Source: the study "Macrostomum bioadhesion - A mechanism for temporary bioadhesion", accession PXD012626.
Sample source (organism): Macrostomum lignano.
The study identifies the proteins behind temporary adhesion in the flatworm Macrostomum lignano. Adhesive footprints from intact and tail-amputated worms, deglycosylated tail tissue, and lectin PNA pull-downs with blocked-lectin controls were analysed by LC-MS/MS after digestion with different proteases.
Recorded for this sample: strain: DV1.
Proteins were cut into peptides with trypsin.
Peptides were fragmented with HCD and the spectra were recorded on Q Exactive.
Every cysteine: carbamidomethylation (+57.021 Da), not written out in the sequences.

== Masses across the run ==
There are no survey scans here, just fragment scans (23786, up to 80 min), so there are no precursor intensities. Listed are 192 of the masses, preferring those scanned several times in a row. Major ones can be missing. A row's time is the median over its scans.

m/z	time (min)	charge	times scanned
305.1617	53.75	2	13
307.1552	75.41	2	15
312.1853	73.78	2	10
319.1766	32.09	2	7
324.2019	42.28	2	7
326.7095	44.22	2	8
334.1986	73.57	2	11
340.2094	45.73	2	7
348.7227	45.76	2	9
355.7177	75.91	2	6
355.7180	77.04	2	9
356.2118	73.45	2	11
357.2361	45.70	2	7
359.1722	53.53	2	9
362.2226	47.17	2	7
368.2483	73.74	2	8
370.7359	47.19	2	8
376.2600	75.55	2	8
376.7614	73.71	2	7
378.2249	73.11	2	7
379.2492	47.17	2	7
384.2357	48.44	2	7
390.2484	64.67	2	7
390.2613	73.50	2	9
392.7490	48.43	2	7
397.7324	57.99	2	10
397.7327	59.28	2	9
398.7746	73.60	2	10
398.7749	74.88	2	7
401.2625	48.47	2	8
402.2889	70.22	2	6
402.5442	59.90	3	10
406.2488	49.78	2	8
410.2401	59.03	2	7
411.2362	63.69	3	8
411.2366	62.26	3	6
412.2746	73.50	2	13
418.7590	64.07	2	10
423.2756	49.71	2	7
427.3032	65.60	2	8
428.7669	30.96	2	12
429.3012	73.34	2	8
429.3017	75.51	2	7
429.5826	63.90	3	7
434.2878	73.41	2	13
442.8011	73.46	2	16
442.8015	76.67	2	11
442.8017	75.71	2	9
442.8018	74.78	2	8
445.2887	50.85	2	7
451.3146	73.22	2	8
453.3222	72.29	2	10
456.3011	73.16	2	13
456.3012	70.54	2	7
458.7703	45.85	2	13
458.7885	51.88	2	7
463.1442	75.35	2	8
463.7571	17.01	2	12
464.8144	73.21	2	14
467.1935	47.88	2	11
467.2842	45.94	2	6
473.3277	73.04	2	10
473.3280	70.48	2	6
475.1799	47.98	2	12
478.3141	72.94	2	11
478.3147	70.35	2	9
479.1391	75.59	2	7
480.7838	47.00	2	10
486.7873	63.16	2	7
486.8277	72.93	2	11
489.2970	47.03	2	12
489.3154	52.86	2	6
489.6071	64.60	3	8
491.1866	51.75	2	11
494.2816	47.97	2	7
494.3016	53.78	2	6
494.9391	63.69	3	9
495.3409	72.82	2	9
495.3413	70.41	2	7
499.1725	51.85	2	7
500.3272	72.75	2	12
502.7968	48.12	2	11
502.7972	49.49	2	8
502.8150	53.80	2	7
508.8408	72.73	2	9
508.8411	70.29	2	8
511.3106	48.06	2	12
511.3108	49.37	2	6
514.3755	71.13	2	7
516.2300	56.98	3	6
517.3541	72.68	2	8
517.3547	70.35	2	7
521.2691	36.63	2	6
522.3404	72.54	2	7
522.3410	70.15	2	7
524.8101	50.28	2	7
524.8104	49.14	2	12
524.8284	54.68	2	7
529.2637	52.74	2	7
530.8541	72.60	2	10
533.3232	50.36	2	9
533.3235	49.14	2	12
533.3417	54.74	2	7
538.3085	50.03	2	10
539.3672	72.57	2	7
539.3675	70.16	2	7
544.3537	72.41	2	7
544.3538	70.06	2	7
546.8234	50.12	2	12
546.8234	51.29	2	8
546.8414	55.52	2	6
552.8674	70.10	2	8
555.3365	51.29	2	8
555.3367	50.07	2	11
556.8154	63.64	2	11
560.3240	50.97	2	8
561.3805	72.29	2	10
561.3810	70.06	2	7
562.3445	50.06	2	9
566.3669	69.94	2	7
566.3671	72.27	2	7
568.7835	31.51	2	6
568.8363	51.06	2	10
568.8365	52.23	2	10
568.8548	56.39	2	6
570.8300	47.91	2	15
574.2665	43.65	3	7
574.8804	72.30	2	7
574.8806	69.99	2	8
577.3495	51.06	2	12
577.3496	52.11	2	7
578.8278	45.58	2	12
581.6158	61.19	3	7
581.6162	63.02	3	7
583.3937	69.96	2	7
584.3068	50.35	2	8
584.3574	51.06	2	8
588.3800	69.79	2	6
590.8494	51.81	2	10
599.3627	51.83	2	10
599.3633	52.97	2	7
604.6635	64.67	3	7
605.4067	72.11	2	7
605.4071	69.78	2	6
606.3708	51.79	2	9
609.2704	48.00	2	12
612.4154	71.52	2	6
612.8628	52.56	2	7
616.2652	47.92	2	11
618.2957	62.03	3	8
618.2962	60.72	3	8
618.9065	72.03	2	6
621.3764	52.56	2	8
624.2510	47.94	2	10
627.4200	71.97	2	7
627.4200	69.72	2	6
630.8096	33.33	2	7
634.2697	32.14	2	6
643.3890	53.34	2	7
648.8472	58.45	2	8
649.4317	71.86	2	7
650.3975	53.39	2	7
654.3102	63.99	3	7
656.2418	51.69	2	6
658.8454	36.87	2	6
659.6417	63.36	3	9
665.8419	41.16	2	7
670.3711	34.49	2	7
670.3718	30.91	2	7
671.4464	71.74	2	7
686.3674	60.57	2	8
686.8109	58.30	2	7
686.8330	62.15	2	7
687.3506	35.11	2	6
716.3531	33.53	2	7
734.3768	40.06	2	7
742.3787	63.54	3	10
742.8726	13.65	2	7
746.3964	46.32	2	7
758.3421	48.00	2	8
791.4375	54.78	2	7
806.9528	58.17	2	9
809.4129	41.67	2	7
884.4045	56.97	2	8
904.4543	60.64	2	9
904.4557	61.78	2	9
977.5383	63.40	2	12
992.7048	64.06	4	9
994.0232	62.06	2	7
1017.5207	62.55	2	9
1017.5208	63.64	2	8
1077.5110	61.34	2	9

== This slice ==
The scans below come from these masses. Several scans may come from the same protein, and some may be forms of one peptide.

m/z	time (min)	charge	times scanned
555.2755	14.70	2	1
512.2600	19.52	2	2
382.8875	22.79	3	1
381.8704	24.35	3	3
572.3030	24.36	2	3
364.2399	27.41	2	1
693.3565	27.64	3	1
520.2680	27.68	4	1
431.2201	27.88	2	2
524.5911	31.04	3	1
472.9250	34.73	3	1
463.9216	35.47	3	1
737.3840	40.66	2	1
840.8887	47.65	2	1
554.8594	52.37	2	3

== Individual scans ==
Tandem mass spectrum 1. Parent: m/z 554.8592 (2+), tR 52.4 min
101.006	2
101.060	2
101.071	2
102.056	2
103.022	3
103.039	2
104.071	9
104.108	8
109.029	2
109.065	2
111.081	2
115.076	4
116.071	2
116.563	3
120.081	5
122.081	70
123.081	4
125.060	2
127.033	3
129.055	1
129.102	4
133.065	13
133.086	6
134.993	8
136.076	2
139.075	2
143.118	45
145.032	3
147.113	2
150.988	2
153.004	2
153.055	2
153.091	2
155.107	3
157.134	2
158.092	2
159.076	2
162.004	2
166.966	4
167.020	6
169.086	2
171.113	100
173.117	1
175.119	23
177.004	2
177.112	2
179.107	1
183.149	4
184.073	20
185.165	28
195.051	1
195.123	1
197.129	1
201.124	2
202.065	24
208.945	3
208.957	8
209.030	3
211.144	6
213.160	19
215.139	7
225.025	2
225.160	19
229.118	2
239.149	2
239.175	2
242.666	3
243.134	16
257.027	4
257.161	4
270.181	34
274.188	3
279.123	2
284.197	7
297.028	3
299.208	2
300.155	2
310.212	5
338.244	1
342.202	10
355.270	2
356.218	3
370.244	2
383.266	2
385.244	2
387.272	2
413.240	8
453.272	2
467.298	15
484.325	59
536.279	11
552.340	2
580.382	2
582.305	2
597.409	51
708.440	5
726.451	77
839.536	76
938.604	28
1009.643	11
Matched peaks:
175.119  y1 +R
274.188  y2 +V
387.272  y3 +L
484.325  y4 +P
597.409  y5 +L
299.208  y5²⁺
726.451  y6 +E
839.536  y7 +L
938.604  y8 +V
1009.643  y9 +A
171.113  b2 +VA
270.181  b3 +V
383.266  b4 +L
158.092  y1-NH3
257.161  y2-NH3
370.244  y3-NH3
467.298  y4-NH3
580.382  y5-NH3
708.440  y6-H2O
143.118  a2
355.270  a4
183.149  internal LP-CO
185.165  internal VL-CO
211.144  internal LP
213.160  internal VL
215.139  internal LE-CO
243.134  internal LE
284.197  internal AVL
310.212  internal PLV
342.202  internal VLE
356.218  internal LEL
413.240  internal AVLE
453.272  internal LELP
102.056  imm(E)
Candidate: VAVLELPLVR
Estimated probability: 0.99
Lower-ranked matches: -
Source protein: Uncharacterized protein (BOX15_Mlig014137g1, A0A267DXG3)

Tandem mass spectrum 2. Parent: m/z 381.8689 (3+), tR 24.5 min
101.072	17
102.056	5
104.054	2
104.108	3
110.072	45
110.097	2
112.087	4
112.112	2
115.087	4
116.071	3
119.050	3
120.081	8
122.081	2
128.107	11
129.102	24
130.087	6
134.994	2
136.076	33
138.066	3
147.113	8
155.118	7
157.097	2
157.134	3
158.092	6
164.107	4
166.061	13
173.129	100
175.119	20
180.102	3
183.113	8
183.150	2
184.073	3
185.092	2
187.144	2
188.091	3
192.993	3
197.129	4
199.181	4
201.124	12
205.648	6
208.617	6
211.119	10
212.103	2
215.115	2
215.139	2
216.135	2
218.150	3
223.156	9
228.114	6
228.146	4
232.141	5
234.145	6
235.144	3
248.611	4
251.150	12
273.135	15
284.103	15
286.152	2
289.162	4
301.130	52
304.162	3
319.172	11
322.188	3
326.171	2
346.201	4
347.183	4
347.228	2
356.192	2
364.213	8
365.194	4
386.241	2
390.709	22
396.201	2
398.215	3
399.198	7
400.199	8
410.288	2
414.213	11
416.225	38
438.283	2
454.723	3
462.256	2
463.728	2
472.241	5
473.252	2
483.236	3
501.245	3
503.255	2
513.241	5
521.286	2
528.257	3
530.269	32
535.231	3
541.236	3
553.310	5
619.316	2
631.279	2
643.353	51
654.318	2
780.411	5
Matched peaks:
175.119  y1 +R
232.141  y2 +G
319.172  y3 +S
416.225  y4 +P
208.617  y4²⁺
530.269  y5 +N
643.353  y6 +L
780.411  y7 +H
390.709  y7²⁺
472.241  y8²⁺ +Y
201.124  b2 +TV
501.245  b4 +YH
158.092  y1-NH3
215.115  y2-NH3
398.215  y4-H2O
399.198  y4-NH3
513.241  y5-NH3
463.728  y8-NH3²⁺
183.113  b2-H2O
483.236  b4-H2O
173.129  a2
473.252  a4
157.097  internal PS-CO
185.092  internal PS
212.103  internal NP
223.156  internal HL-CO
251.150  internal HL
273.135  internal YH-CO
301.130  internal YH
365.194  internal HLN
400.199  internal VYH
414.213  internal YHL
528.257  internal YHLN
110.072  imm(H)
112.087  imm(R-NH3)
136.076  imm(Y)
Candidate: TVYHLNPSGR
Estimated probability: 0.99
Lower-ranked matches: -
Source protein: S-adenosylmethionine synthase (BOX15_Mlig014959g2, A0A267EMZ1)

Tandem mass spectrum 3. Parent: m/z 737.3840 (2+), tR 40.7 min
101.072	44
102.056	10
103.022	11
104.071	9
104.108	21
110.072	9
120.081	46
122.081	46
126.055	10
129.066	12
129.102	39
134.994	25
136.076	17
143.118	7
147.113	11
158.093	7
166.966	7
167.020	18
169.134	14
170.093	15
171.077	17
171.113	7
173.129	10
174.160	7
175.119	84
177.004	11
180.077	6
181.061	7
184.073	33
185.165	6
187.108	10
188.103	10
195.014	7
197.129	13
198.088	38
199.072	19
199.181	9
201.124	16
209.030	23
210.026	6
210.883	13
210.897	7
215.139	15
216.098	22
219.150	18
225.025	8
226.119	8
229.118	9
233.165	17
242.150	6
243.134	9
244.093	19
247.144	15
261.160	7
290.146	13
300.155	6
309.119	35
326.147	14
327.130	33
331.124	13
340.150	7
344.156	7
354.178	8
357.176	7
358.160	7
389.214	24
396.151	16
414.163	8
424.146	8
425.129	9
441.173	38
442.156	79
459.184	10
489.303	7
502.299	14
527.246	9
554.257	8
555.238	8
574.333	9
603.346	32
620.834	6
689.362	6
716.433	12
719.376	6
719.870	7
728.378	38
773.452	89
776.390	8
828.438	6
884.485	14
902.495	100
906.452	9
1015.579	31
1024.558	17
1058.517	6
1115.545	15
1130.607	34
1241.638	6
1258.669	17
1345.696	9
Matched peaks:
175.119  y1 +R
290.146  y2 +D
389.214  y3 +V
502.299  y4 +I
603.346  y5 +T
716.433  y6 +L
773.452  y7 +G
902.495  y8 +E
1015.579  y9 +I
1130.607  y10 +D
1258.669  y11 +Q
1345.696  y12 +S
216.098  b2 +QS
344.156  b3 +Q
459.184  b4 +D
158.093  y1-NH3
884.485  y8-H2O
1241.638  y11-NH3
620.834  y11-H2O²⁺
198.088  b2-H2O
199.072  b2-NH3
326.147  b3-H2O
327.130  b3-NH3
441.173  b4-H2O
442.156  b4-NH3
554.257  b5-H2O
555.238  b5-NH3
101.072  a1
188.103  a2
728.378  prec-H2O²⁺
143.118  internal GL-CO
171.113  internal GL
197.129  internal LT-H2O
201.124  internal DI-CO
215.139  internal LT
229.118  internal DI
243.134  internal IE
244.093  internal QD
300.155  internal IEG
331.124  internal SQD
340.150  internal DIE-H2O
357.176  internal QDI
358.160  internal DIE
102.056  imm(E)
Candidate: QSQDIEGLTIVDR
Estimated probability: 0.99
Lower-ranked matches: -
Source protein: Neur_chan_LBD domain-containing protein (A0A1I8GYZ1)

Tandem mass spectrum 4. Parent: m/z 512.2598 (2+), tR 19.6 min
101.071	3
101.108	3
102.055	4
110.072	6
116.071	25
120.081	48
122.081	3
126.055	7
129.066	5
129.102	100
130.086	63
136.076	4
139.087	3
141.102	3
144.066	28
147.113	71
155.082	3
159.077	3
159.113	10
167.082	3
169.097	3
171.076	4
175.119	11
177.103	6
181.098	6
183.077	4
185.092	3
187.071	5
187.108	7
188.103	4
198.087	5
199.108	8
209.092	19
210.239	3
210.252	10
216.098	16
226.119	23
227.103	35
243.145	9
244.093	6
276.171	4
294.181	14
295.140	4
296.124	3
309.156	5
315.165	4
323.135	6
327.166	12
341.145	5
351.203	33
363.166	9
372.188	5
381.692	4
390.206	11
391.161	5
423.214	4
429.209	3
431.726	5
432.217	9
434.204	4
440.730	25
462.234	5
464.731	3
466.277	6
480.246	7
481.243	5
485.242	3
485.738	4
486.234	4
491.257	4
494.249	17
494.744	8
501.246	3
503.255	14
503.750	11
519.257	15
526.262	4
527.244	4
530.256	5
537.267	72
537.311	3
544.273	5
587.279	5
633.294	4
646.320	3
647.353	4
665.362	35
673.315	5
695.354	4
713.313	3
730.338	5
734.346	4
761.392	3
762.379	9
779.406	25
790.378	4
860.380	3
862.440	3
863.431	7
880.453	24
Matched peaks:
147.113  y1 +K
294.181  y2 +F
351.203  y3 +G
480.246  y4 +E
537.267  y5 +G
665.362  y6 +K
779.406  y7 +N
390.206  y7²⁺
880.453  y8 +T
440.730  y8²⁺
144.066  b1 +[Acetyl]-T
544.273  b5
673.315  b6 +E
730.338  b7 +G
129.102  y1-H2O
130.086  y1-NH3
276.171  y2-H2O
462.234  y4-H2O
519.257  y5-H2O
647.353  y6-H2O
761.392  y7-H2O
762.379  y7-NH3
381.692  y7-NH3²⁺
862.440  y8-H2O
863.431  y8-NH3
431.726  y8-H2O²⁺
432.217  y8-NH3²⁺
227.103  b2-H2O
341.145  b3-H2O
526.262  b5-H2O
527.244  b5-NH3
713.313  b7-NH3
860.380  b8-NH3
116.071  a1
503.255  prec-H2O²⁺
503.750  prec-NH3²⁺
159.077  internal GE-CO
187.071  internal GE
188.103  internal TN-CO
198.087  internal TN-H2O
216.098  internal TN
243.145  internal NK
244.093  internal GEG
315.165  internal KGE
372.188  internal KGEG
391.161  internal GEGF
429.209  internal NKGE
101.108  imm(K)
102.055  imm(E)
120.081  imm(F)
Candidate: [Acetyl]-TTNKGEGFK
Estimated probability: 0.99
Lower-ranked matches: -
Source protein: S-adenosylmethionine synthase (BOX15_Mlig014959g2, A0A267EMZ1)

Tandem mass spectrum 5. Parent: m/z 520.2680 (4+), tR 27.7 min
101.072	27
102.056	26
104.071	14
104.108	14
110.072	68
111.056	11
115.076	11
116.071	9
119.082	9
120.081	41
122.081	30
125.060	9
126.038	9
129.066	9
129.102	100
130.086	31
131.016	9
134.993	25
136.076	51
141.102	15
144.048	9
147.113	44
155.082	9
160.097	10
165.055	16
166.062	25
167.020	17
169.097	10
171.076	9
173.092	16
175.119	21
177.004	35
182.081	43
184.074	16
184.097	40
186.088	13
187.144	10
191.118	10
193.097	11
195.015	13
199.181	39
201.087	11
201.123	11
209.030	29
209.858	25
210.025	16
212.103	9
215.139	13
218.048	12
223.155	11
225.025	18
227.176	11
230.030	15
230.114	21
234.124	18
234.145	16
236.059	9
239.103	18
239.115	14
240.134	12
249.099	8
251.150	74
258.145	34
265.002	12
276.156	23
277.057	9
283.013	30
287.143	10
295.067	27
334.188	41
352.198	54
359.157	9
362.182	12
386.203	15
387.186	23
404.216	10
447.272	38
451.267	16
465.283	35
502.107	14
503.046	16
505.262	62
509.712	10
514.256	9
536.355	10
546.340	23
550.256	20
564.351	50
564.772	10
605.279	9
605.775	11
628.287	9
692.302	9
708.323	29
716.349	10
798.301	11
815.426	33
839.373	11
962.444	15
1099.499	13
Matched peaks:
147.113  y1 +K
276.156  y2 +E
404.216  y3 +Q
505.262  y4 +T
962.444  y8
1099.499  y9 +H
550.256  y9²⁺
708.323  y12²⁺ +STQ
251.150  b2 +IH
352.198  b3 +T
465.283  b4 +I
564.351  b5 +V
129.102  y1-H2O
130.086  y1-NH3
258.145  y2-H2O
386.203  y3-H2O
387.186  y3-NH3
605.279  y10-H2O²⁺
605.775  y10-NH3²⁺
334.188  b3-H2O
447.272  b4-H2O
546.340  b5-H2O
223.155  a2
536.355  a5
359.157  internal TQE
451.267  internal HTIV
101.072  imm(Q)
102.056  imm(E)
110.072  imm(H)
Candidate: IHTIVVSTQHDDNITQEK
Estimated probability: 0.99
Lower-ranked matches: -
Source protein: S-adenosylmethionine synthase (BOX15_Mlig014959g2, A0A267EMZ1)

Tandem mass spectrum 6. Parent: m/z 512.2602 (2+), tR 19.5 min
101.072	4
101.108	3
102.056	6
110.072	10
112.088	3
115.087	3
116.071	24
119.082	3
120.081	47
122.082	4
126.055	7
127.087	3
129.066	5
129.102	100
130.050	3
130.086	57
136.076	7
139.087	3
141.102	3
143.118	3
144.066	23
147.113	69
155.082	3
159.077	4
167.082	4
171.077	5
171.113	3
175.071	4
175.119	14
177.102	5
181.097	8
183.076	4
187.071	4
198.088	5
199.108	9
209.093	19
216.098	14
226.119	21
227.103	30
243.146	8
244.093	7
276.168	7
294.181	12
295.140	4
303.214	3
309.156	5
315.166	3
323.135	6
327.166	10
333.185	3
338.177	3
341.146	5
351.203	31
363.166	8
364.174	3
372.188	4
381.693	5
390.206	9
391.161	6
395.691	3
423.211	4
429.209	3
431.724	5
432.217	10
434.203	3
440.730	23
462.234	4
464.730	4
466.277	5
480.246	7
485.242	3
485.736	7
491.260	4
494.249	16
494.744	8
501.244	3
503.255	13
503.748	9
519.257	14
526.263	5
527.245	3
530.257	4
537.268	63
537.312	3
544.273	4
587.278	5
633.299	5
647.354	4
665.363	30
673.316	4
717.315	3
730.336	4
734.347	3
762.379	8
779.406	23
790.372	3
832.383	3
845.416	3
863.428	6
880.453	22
The same precursor as scan 4 and at about the same time. The peaks in common include that scan's y3, y4, y5, y6, y7, y7²⁺, y8 and y8²⁺.
Matched peaks:
147.113  y1 +K
294.181  y2 +F
351.203  y3 +G
480.246  y4 +E
537.268  y5 +G
665.363  y6 +K
333.185  y6²⁺
779.406  y7 +N
390.206  y7²⁺
880.453  y8 +T
440.730  y8²⁺
144.066  b1 +[Acetyl]-T
544.273  b5
673.316  b6 +E
730.336  b7 +G
129.102  y1-H2O
130.086  y1-NH3
276.168  y2-H2O
462.234  y4-H2O
519.257  y5-H2O
647.354  y6-H2O
762.379  y7-NH3
381.693  y7-NH3²⁺
863.428  y8-NH3
431.724  y8-H2O²⁺
432.217  y8-NH3²⁺
227.103  b2-H2O
341.146  b3-H2O
526.263  b5-H2O
527.245  b5-NH3
116.071  a1
503.255  prec-H2O²⁺
503.748  prec-NH3²⁺
159.077  internal GE-CO
187.071  internal GE
198.088  internal TN-H2O
216.098  internal TN
243.146  internal NK
244.093  internal GEG
315.166  internal KGE
372.188  internal KGEG
391.161  internal GEGF
429.209  internal NKGE
101.108  imm(K)
102.056  imm(E)
120.081  imm(F)
Candidate: [Acetyl]-TTNKGEGFK
Estimated probability: 0.99
Lower-ranked matches: -
Source protein: S-adenosylmethionine synthase (BOX15_Mlig014959g2, A0A267EMZ1)

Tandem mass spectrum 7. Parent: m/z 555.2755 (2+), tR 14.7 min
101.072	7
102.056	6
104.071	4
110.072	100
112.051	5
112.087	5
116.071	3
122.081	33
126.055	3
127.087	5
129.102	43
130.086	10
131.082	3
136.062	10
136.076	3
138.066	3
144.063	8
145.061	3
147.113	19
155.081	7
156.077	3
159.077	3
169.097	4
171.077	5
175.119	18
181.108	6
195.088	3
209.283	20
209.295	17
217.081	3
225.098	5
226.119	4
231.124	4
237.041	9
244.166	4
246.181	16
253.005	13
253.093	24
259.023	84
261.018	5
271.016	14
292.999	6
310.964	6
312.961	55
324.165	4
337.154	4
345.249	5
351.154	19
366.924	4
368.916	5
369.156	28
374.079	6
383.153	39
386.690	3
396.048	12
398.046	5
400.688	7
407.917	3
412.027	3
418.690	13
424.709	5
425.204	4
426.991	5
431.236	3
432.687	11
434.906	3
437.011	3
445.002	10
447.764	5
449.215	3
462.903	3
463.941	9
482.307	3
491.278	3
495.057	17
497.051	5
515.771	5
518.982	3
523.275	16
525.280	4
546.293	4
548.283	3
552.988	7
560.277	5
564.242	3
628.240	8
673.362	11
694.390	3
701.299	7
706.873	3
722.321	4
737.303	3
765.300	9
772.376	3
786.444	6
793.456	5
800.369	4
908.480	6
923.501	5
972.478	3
Matched peaks:
147.113  y1 +K
246.181  y2 +V
345.249  y3 +V
482.307  y4 +H
972.478  y8
253.093  b2 +HD
628.240  b5 +VM[Oxidation]E
765.300  b6 +H
383.153  b6²⁺
432.687  b7²⁺ +V
129.102  y1-H2O
130.086  y1-NH3
694.390  y6-CH4SO
793.456  y7-CH4SO
908.480  y8-CH4SO
564.242  b5-CH4SO
701.299  b6-CH4SO
800.369  b7-CH4SO
225.098  a2
324.165  a3
737.303  a6
523.275  prec-CH4SO²⁺
102.056  imm(E)
110.072  imm(H)
Candidate: HDVM[Oxidation]EHVVK
Estimated probability: 0.99
Lower-ranked matches: -
Source protein: S-adenosylmethionine synthase (BOX15_Mlig014959g2, A0A267EMZ1)

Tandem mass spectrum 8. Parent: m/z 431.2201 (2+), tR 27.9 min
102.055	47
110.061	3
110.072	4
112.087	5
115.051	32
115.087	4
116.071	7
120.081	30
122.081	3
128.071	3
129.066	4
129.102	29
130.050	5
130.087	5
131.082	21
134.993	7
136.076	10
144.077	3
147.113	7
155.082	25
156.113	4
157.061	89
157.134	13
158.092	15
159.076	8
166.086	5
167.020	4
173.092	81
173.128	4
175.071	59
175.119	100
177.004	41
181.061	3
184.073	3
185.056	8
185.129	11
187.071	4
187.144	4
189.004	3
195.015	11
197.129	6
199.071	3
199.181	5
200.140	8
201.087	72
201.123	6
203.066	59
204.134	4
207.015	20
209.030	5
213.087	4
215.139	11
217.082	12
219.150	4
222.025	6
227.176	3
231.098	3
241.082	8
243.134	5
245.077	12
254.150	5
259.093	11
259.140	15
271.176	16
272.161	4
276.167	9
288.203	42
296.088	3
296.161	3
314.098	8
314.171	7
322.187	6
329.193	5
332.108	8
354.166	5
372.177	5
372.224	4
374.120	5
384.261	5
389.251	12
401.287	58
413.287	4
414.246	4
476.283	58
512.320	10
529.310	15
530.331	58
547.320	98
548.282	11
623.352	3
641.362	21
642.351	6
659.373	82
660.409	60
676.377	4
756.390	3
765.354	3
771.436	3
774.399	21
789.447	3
Matched peaks:
175.119  y1 +R
288.203  y2 +L
401.287  y3 +L
530.331  y4 +E
659.373  y5 +E
774.399  y6 +D
203.066  b2 +SD
332.108  b3 +E
158.092  y1-NH3
271.176  y2-NH3
384.261  y3-NH3
512.320  y4-H2O
641.362  y5-H2O
642.351  y5-NH3
756.390  y6-H2O
185.056  b2-H2O
314.098  b3-H2O
175.071  a2
354.166  internal EEL-H2O
372.177  internal EEL
374.120  internal DEE
102.055  imm(E)
112.087  imm(R-NH3)
Candidate: SDEELLR
Estimated probability: 0.99
Lower-ranked matches: -
Source protein: S-adenosylmethionine synthase (BOX15_Mlig014959g2, A0A267EMZ1)

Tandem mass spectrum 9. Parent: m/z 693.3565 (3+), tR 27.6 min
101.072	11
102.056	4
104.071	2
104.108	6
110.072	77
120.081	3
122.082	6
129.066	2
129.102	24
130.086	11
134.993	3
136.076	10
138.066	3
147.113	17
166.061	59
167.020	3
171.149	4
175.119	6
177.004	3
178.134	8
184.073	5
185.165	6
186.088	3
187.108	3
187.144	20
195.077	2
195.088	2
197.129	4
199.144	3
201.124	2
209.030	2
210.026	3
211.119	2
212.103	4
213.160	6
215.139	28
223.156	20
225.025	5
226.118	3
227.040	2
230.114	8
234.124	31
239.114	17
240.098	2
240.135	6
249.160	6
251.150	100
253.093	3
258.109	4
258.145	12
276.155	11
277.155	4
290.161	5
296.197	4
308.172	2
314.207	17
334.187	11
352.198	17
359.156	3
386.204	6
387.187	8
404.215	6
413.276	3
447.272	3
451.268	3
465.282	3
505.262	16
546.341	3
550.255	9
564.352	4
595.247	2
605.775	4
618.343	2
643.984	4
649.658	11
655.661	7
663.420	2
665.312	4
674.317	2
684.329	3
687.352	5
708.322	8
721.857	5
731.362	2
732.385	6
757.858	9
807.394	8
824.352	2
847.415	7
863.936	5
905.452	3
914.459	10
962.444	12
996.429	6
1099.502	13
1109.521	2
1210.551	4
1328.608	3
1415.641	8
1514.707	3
Same neutral mass as scan 5, in a different charge state and at about the same time. The peaks in common include scan 5's y1, y2, y3, y4, y8, y9, y9²⁺ and y12²⁺.
Matched peaks:
147.113  y1 +K
276.155  y2 +E
404.215  y3 +Q
505.262  y4 +T
618.343  y5 +I
732.385  y6 +N
847.415  y7 +D
962.444  y8 +D
1099.502  y9 +H
550.255  y9²⁺
1328.608  y11 +TQ
1415.641  y12 +S
708.322  y12²⁺
1514.707  y13 +V
757.858  y13²⁺
807.394  y14²⁺ +V
863.936  y15²⁺ +I
914.459  y16²⁺ +T
655.661  y17³⁺ +H
251.150  b2 +IH
352.198  b3 +T
465.282  b4 +I
564.352  b5 +V
663.420  b6 +V
129.102  y1-H2O
130.086  y1-NH3
258.145  y2-H2O
386.204  y3-H2O
387.187  y3-NH3
605.775  y10-NH3²⁺
905.452  y16-H2O²⁺
334.187  b3-H2O
447.272  b4-H2O
546.341  b5-H2O
721.857  b13-H2O²⁺
223.156  a2
687.352  prec-H2O³⁺
171.149  internal VV-CO
185.165  internal IV-CO
187.108  internal VS
187.144  internal TI-CO
197.129  internal TI-H2O
199.144  internal VV
211.119  internal HT-CO
212.103  internal TQ-H2O
213.160  internal IV
215.139  internal TI
230.114  internal TQ
239.114  internal HT
240.098  internal QE-H2O
253.093  internal HD
258.109  internal QE
296.197  internal TIV-H2O
314.207  internal TIV
359.156  internal TQE
413.276  internal TIVV
451.268  internal HTIV
101.072  imm(Q)
102.056  imm(E)
110.072  imm(H)
Candidate: IHTIVVSTQHDDNITQEK
Estimated probability: 0.99
Lower-ranked matches: -
Source protein: S-adenosylmethionine synthase (BOX15_Mlig014959g2, A0A267EMZ1)

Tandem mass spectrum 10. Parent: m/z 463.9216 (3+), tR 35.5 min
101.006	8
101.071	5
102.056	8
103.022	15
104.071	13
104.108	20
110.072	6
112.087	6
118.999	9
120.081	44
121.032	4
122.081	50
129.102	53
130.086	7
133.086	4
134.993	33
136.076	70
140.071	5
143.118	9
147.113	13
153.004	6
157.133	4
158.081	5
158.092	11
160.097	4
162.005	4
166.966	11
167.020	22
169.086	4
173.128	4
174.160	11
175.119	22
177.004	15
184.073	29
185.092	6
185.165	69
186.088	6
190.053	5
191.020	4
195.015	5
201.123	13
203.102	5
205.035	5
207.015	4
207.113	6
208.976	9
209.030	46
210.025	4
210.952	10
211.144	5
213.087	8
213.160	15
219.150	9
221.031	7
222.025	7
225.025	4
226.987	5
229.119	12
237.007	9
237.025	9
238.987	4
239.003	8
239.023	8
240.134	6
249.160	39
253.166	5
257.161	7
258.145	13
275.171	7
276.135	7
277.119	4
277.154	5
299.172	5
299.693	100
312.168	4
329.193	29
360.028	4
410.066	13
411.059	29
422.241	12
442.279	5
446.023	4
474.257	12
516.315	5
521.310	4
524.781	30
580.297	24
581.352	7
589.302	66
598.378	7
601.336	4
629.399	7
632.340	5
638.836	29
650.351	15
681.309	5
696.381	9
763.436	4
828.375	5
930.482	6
Matched peaks:
175.119  y1 +R
329.193  y3 +PG
598.378  y5 +LR
299.693  y5²⁺
474.257  y8²⁺ +SFD
524.781  y9²⁺ +T
589.302  y10²⁺ +E
638.836  y11²⁺ +V
213.160  b2 +IV
158.092  y1-NH3
312.168  y3-NH3
581.352  y5-NH3
696.381  y6-NH3
930.482  y8-NH3
580.297  y10-H2O²⁺
185.165  a2
102.056  imm(E)
112.087  imm(R-NH3)
120.081  imm(F)
Candidate: IVETSFDLRPGR
Estimated probability: 0.99
Lower-ranked matches: -
Source protein: a variant or close relative of S-adenosylmethionine synthase (BOX15_Mlig014959g2, A0A267EMZ1)

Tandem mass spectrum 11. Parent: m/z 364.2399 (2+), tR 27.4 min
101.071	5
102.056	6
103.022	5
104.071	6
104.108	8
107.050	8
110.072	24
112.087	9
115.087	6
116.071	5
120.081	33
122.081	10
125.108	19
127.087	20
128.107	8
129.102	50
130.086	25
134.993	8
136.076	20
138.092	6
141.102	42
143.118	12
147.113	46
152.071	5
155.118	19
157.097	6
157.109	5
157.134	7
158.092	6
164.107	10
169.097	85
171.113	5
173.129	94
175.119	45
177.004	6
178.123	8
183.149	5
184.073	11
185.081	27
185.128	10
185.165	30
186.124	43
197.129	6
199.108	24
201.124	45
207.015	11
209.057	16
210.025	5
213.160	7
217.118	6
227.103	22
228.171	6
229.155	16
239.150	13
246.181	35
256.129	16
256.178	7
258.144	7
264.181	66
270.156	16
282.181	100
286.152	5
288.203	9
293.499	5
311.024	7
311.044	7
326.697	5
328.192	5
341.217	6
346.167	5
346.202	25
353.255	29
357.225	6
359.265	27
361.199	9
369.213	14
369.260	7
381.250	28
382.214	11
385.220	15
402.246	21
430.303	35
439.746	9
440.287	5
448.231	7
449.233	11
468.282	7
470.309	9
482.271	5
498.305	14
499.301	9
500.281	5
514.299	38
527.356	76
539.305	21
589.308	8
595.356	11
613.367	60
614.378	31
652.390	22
Matched peaks:
147.113  y1 +K
246.181  y2 +V
359.265  y3 +L
430.303  y4 +A
527.356  y5 +P
264.181  y5²⁺
201.124  b2 +LS
369.213  b4 +PA
129.102  y1-H2O
130.086  y1-NH3
228.171  y2-H2O
229.155  y2-NH3
173.129  a2
341.217  a4
256.129  internal SPA
282.181  internal PAL
381.250  internal PALV
Candidate: LSPALVK
Estimated probability: 0.99
Lower-ranked matches: -
Source protein: MPN domain-containing protein (BOX15_Mlig026483g6, A0A267GJ35)

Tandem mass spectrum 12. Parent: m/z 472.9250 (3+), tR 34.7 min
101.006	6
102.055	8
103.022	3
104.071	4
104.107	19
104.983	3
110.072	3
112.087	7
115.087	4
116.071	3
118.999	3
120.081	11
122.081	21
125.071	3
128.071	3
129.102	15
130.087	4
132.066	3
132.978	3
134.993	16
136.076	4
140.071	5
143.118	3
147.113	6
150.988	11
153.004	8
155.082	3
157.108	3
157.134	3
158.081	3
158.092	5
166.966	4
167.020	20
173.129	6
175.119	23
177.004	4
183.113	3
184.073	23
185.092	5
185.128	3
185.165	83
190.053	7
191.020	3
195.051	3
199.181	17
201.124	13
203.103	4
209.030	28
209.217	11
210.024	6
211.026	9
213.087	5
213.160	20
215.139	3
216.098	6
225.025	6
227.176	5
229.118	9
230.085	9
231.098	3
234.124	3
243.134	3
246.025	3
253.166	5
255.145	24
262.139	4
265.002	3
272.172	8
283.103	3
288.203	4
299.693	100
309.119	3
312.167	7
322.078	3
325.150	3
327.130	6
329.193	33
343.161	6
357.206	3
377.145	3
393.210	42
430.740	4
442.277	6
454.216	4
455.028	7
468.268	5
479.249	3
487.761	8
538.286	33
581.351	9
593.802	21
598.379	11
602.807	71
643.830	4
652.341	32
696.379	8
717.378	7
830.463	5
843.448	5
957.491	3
Matched peaks:
175.119  y1 +R
329.193  y3 +PG
598.379  y5 +LR
299.693  y5²⁺
357.206  y6²⁺ +D
430.740  y7²⁺ +F
487.761  y8²⁺ +N
538.286  y9²⁺ +T
602.807  y10²⁺ +E
652.341  y11²⁺ +V
213.160  b2 +IV
157.108  y1-H2O
158.092  y1-NH3
312.167  y3-NH3
468.268  y4-NH3
581.351  y5-NH3
696.379  y6-NH3
843.448  y7-NH3
957.491  y8-NH3
479.249  y8-NH3²⁺
593.802  y10-H2O²⁺
643.830  y11-NH3²⁺
185.165  a2
155.082  internal PG
201.124  internal VE-CO
203.103  internal ET-CO
213.087  internal ET-H2O
216.098  internal TN
229.118  internal VE
231.098  internal ET
377.145  internal NFD
102.055  imm(E)
112.087  imm(R-NH3)
120.081  imm(F)
Candidate: IVETNFDLRPGR
Estimated probability: 0.99
Lower-ranked matches: -
Source protein: S-adenosylmethionine synthase (BOX15_Mlig014959g2, A0A267EMZ1)

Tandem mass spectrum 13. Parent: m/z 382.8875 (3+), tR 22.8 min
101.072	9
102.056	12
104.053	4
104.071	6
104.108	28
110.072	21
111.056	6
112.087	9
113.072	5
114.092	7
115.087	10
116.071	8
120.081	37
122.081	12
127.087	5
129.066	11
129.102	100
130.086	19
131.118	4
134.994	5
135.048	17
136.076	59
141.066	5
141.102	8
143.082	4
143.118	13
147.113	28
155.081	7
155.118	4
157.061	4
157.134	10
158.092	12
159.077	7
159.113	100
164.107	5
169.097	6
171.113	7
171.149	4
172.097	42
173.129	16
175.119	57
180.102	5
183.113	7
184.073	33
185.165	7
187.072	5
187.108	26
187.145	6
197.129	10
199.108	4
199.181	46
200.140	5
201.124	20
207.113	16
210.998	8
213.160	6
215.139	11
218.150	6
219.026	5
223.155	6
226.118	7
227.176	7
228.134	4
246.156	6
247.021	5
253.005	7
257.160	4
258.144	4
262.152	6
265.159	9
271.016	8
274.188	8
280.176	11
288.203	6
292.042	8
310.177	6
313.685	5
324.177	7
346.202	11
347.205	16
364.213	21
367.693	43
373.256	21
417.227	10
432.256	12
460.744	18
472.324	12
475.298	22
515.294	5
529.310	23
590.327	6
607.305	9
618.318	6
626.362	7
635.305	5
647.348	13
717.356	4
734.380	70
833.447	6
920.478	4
Matched peaks:
175.119  y1 +R
246.156  y2 +A
347.205  y3 +T
475.298  y4 +K
590.327  y5 +D
647.348  y6 +G
324.177  y6²⁺
734.380  y7 +S
367.693  y7²⁺
833.447  y8 +V
417.227  y8²⁺
920.478  y9 +S
460.744  y9²⁺
227.176  b2 +LL
158.092  y1-NH3
717.356  y7-NH3
199.181  a2
112.087  imm(R-NH3)
Candidate: LLSVSGDKTAR
Estimated probability: 0.99
Lower-ranked matches: -
Source protein: Actin-interacting protein 1 (BOX15_Mlig006413g1, A0A267GUK4)

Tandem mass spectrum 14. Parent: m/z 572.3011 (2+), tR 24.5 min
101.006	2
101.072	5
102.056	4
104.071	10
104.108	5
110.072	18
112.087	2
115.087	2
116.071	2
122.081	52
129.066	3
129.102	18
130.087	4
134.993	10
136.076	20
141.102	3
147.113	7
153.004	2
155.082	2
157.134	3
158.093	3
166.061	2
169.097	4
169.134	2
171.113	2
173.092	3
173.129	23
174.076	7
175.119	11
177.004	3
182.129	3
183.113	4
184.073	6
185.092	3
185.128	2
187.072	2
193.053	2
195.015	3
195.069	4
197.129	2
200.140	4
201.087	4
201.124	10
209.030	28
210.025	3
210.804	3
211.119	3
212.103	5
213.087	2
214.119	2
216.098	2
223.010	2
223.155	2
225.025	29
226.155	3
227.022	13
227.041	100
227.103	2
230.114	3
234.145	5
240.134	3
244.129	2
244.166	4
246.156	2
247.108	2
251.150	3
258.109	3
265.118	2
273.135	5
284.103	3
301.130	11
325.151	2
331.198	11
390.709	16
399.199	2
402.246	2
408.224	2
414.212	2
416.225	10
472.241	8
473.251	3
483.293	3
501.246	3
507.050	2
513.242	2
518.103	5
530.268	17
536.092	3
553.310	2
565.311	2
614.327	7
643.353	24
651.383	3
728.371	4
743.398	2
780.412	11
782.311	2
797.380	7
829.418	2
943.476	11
Same neutral mass as scan 2, in a different charge state and at about the same time. Recurring here: scan 2's b4, y1, y4, y5, y6, y7, y7²⁺ and y8²⁺.
Matched peaks:
175.119  y1 +R
416.225  y4 +PSG
530.268  y5 +N
643.353  y6 +L
780.412  y7 +H
390.709  y7²⁺
943.476  y8 +Y
472.241  y8²⁺
201.124  b2 +TV
501.246  b4 +YH
614.327  b5 +L
728.371  b6 +N
158.093  y1-NH3
399.199  y4-NH3
513.242  y5-NH3
183.113  b2-H2O
173.129  a2
473.251  a4
414.212  internal YHL
110.072  imm(H)
112.087  imm(R-NH3)
136.076  imm(Y)
Candidate: TVYHLNPSGR
Estimated probability: 0.99
Lower-ranked matches: -
Source protein: S-adenosylmethionine synthase (BOX15_Mlig014959g2, A0A267EMZ1)

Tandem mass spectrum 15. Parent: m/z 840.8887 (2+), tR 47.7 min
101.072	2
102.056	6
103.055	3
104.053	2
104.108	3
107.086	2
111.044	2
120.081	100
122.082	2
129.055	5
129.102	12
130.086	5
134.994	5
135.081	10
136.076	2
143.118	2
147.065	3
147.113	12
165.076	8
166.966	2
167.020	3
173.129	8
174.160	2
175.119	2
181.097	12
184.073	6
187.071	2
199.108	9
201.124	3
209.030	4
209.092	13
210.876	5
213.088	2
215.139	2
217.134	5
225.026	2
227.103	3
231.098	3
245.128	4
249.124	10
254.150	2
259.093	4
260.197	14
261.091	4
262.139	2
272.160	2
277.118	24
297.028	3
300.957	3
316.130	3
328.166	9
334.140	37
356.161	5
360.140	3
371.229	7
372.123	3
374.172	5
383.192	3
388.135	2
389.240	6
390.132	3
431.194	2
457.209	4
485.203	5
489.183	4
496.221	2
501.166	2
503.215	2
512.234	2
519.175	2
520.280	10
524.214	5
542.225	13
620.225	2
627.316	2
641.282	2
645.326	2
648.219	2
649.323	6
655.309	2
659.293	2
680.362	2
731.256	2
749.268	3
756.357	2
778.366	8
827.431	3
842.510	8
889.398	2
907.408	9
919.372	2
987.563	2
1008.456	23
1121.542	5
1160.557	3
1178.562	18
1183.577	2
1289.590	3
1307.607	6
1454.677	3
Matched peaks:
147.113  y1 +K
260.197  y2 +L
389.240  y3 +E
520.280  y4 +M
649.323  y5 +E
778.366  y6 +E
907.408  y7 +E
1008.456  y8 +T
1121.542  y9 +L
1178.562  y10 +G
1307.607  y11 +E
1454.677  y12 +F
227.103  b2 +EP
374.172  b3 +F
503.215  b4 +E
129.102  y1-H2O
130.086  y1-NH3
371.229  y3-H2O
889.398  y7-H2O
496.221  y8-NH3²⁺
1160.557  y10-H2O
1289.590  y11-H2O
209.092  b2-H2O
356.161  b3-H2O
485.203  b4-H2O
542.225  b5-H2O
655.309  b6-H2O
756.357  b7-H2O
102.056  a1
199.108  a2
187.071  internal EG
213.088  internal TE-H2O
215.139  internal LT
217.134  internal PF-CO
231.098  internal TE
245.128  internal PF
249.124  internal FE-CO
254.150  internal GLT-H2O
259.093  internal EE
261.091  internal EM
272.160  internal GLT
277.118  internal FE
316.130  internal FEG-H2O
334.140  internal FEG
360.140  internal TEE
372.123  internal EEM-H2O
388.135  internal EEE
390.132  internal EEM
431.194  internal PFEG
489.183  internal TEEE
519.175  internal EEEM
645.326  internal PFEGLT
104.053  imm(M)
120.081  imm(F)
Candidate: EPFEGLTEEEMELK
Estimated probability: 0.99
Lower-ranked matches: -
Source protein: Uncharacterized protein (BOX15_Mlig014137g1, A0A267DXG3)

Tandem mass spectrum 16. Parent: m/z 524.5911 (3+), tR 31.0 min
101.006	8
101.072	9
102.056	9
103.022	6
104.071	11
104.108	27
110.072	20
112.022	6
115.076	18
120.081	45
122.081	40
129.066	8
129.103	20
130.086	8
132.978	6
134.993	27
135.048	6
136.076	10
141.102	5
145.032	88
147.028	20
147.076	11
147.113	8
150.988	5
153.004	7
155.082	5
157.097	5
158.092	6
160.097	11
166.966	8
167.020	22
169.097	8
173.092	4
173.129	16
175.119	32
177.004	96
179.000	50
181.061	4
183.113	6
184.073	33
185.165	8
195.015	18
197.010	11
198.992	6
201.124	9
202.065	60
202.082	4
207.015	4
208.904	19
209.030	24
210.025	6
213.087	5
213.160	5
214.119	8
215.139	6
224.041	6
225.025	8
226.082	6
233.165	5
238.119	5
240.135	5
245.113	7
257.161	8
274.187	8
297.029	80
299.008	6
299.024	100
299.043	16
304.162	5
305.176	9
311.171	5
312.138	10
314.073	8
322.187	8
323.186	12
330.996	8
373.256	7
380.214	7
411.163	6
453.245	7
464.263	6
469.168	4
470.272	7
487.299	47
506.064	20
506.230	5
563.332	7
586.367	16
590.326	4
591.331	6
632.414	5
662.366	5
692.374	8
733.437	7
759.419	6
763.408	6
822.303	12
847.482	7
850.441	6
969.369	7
Matched peaks:
175.119  y1 +R
274.187  y2 +V
373.256  y3 +V
487.299  y4 +N
586.367  y5 +V
733.437  y6 +F
847.482  y7 +N
158.092  y1-NH3
257.161  y2-NH3
470.272  y4-NH3
226.082  b2-NH3
469.168  b4-H2O
822.303  b7-NH3
411.163  b7-H2O²⁺
969.369  b8-NH3
101.072  a1
102.056  imm(E)
110.072  imm(H)
120.081  imm(F)
Candidate: QNDEHTNFVNVVR
Estimated probability: 0.99
Lower-ranked matches: -
Source protein: Actin-interacting protein 1 (BOX15_Mlig006413g1, A0A267GUK4)

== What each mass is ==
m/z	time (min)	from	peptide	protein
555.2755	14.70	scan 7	HDVM[Oxidation]EHVVK	S-adenosylmethionine synthase (A0A267EMZ1)
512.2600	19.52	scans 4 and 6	[Acetyl]-TTNKGEGFK	S-adenosylmethionine synthase (A0A267EMZ1)
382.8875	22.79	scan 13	LLSVSGDKTAR	Actin-interacting protein 1 (A0A267GUK4)
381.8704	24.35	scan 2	TVYHLNPSGR	S-adenosylmethionine synthase (A0A267EMZ1)
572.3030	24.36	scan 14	TVYHLNPSGR	S-adenosylmethionine synthase (A0A267EMZ1)
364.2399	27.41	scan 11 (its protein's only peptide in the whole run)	LSPALVK	MPN domain-containing protein (A0A267GJ35) (rests on one peptide)
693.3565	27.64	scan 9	IHTIVVSTQHDDNITQEK	S-adenosylmethionine synthase (A0A267EMZ1)
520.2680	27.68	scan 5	IHTIVVSTQHDDNITQEK	S-adenosylmethionine synthase (A0A267EMZ1)
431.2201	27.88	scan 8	SDEELLR	S-adenosylmethionine synthase (A0A267EMZ1)
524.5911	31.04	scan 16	QNDEHTNFVNVVR	Actin-interacting protein 1 (A0A267GUK4)
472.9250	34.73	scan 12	IVETNFDLRPGR	S-adenosylmethionine synthase (A0A267EMZ1)
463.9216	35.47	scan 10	IVETSFDLRPGR	a variant or close relative of S-adenosylmethionine synthase (A0A267EMZ1)
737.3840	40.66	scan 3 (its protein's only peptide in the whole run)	QSQDIEGLTIVDR	Neur_chan_LBD domain-containing protein (A0A1I8GYZ1) (rests on one peptide)
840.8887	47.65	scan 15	EPFEGLTEEEMELK	Uncharacterized protein (A0A267DXG3)
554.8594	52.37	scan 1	VAVLELPLVR	Uncharacterized protein (A0A267DXG3)

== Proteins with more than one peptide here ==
- Scans 1 and 15: 2 peptides of Uncharacterized protein (BOX15_Mlig014137g1, A0A267DXG3). These scans cover residues 18-31 and 96-105 of its 118 residues.
- Scans 2, 4, 5, 6, 7, 8, 9, 10, 12 and 14: 7 peptides of S-adenosylmethionine synthase (BOX15_Mlig014959g2, A0A267EMZ1) or of its close relatives.
- Scans 13 and 16: 2 peptides of Actin-interacting protein 1 (BOX15_Mlig006413g1, A0A267GUK4). These scans cover residues 184-196 and 248-258 of its 606 residues.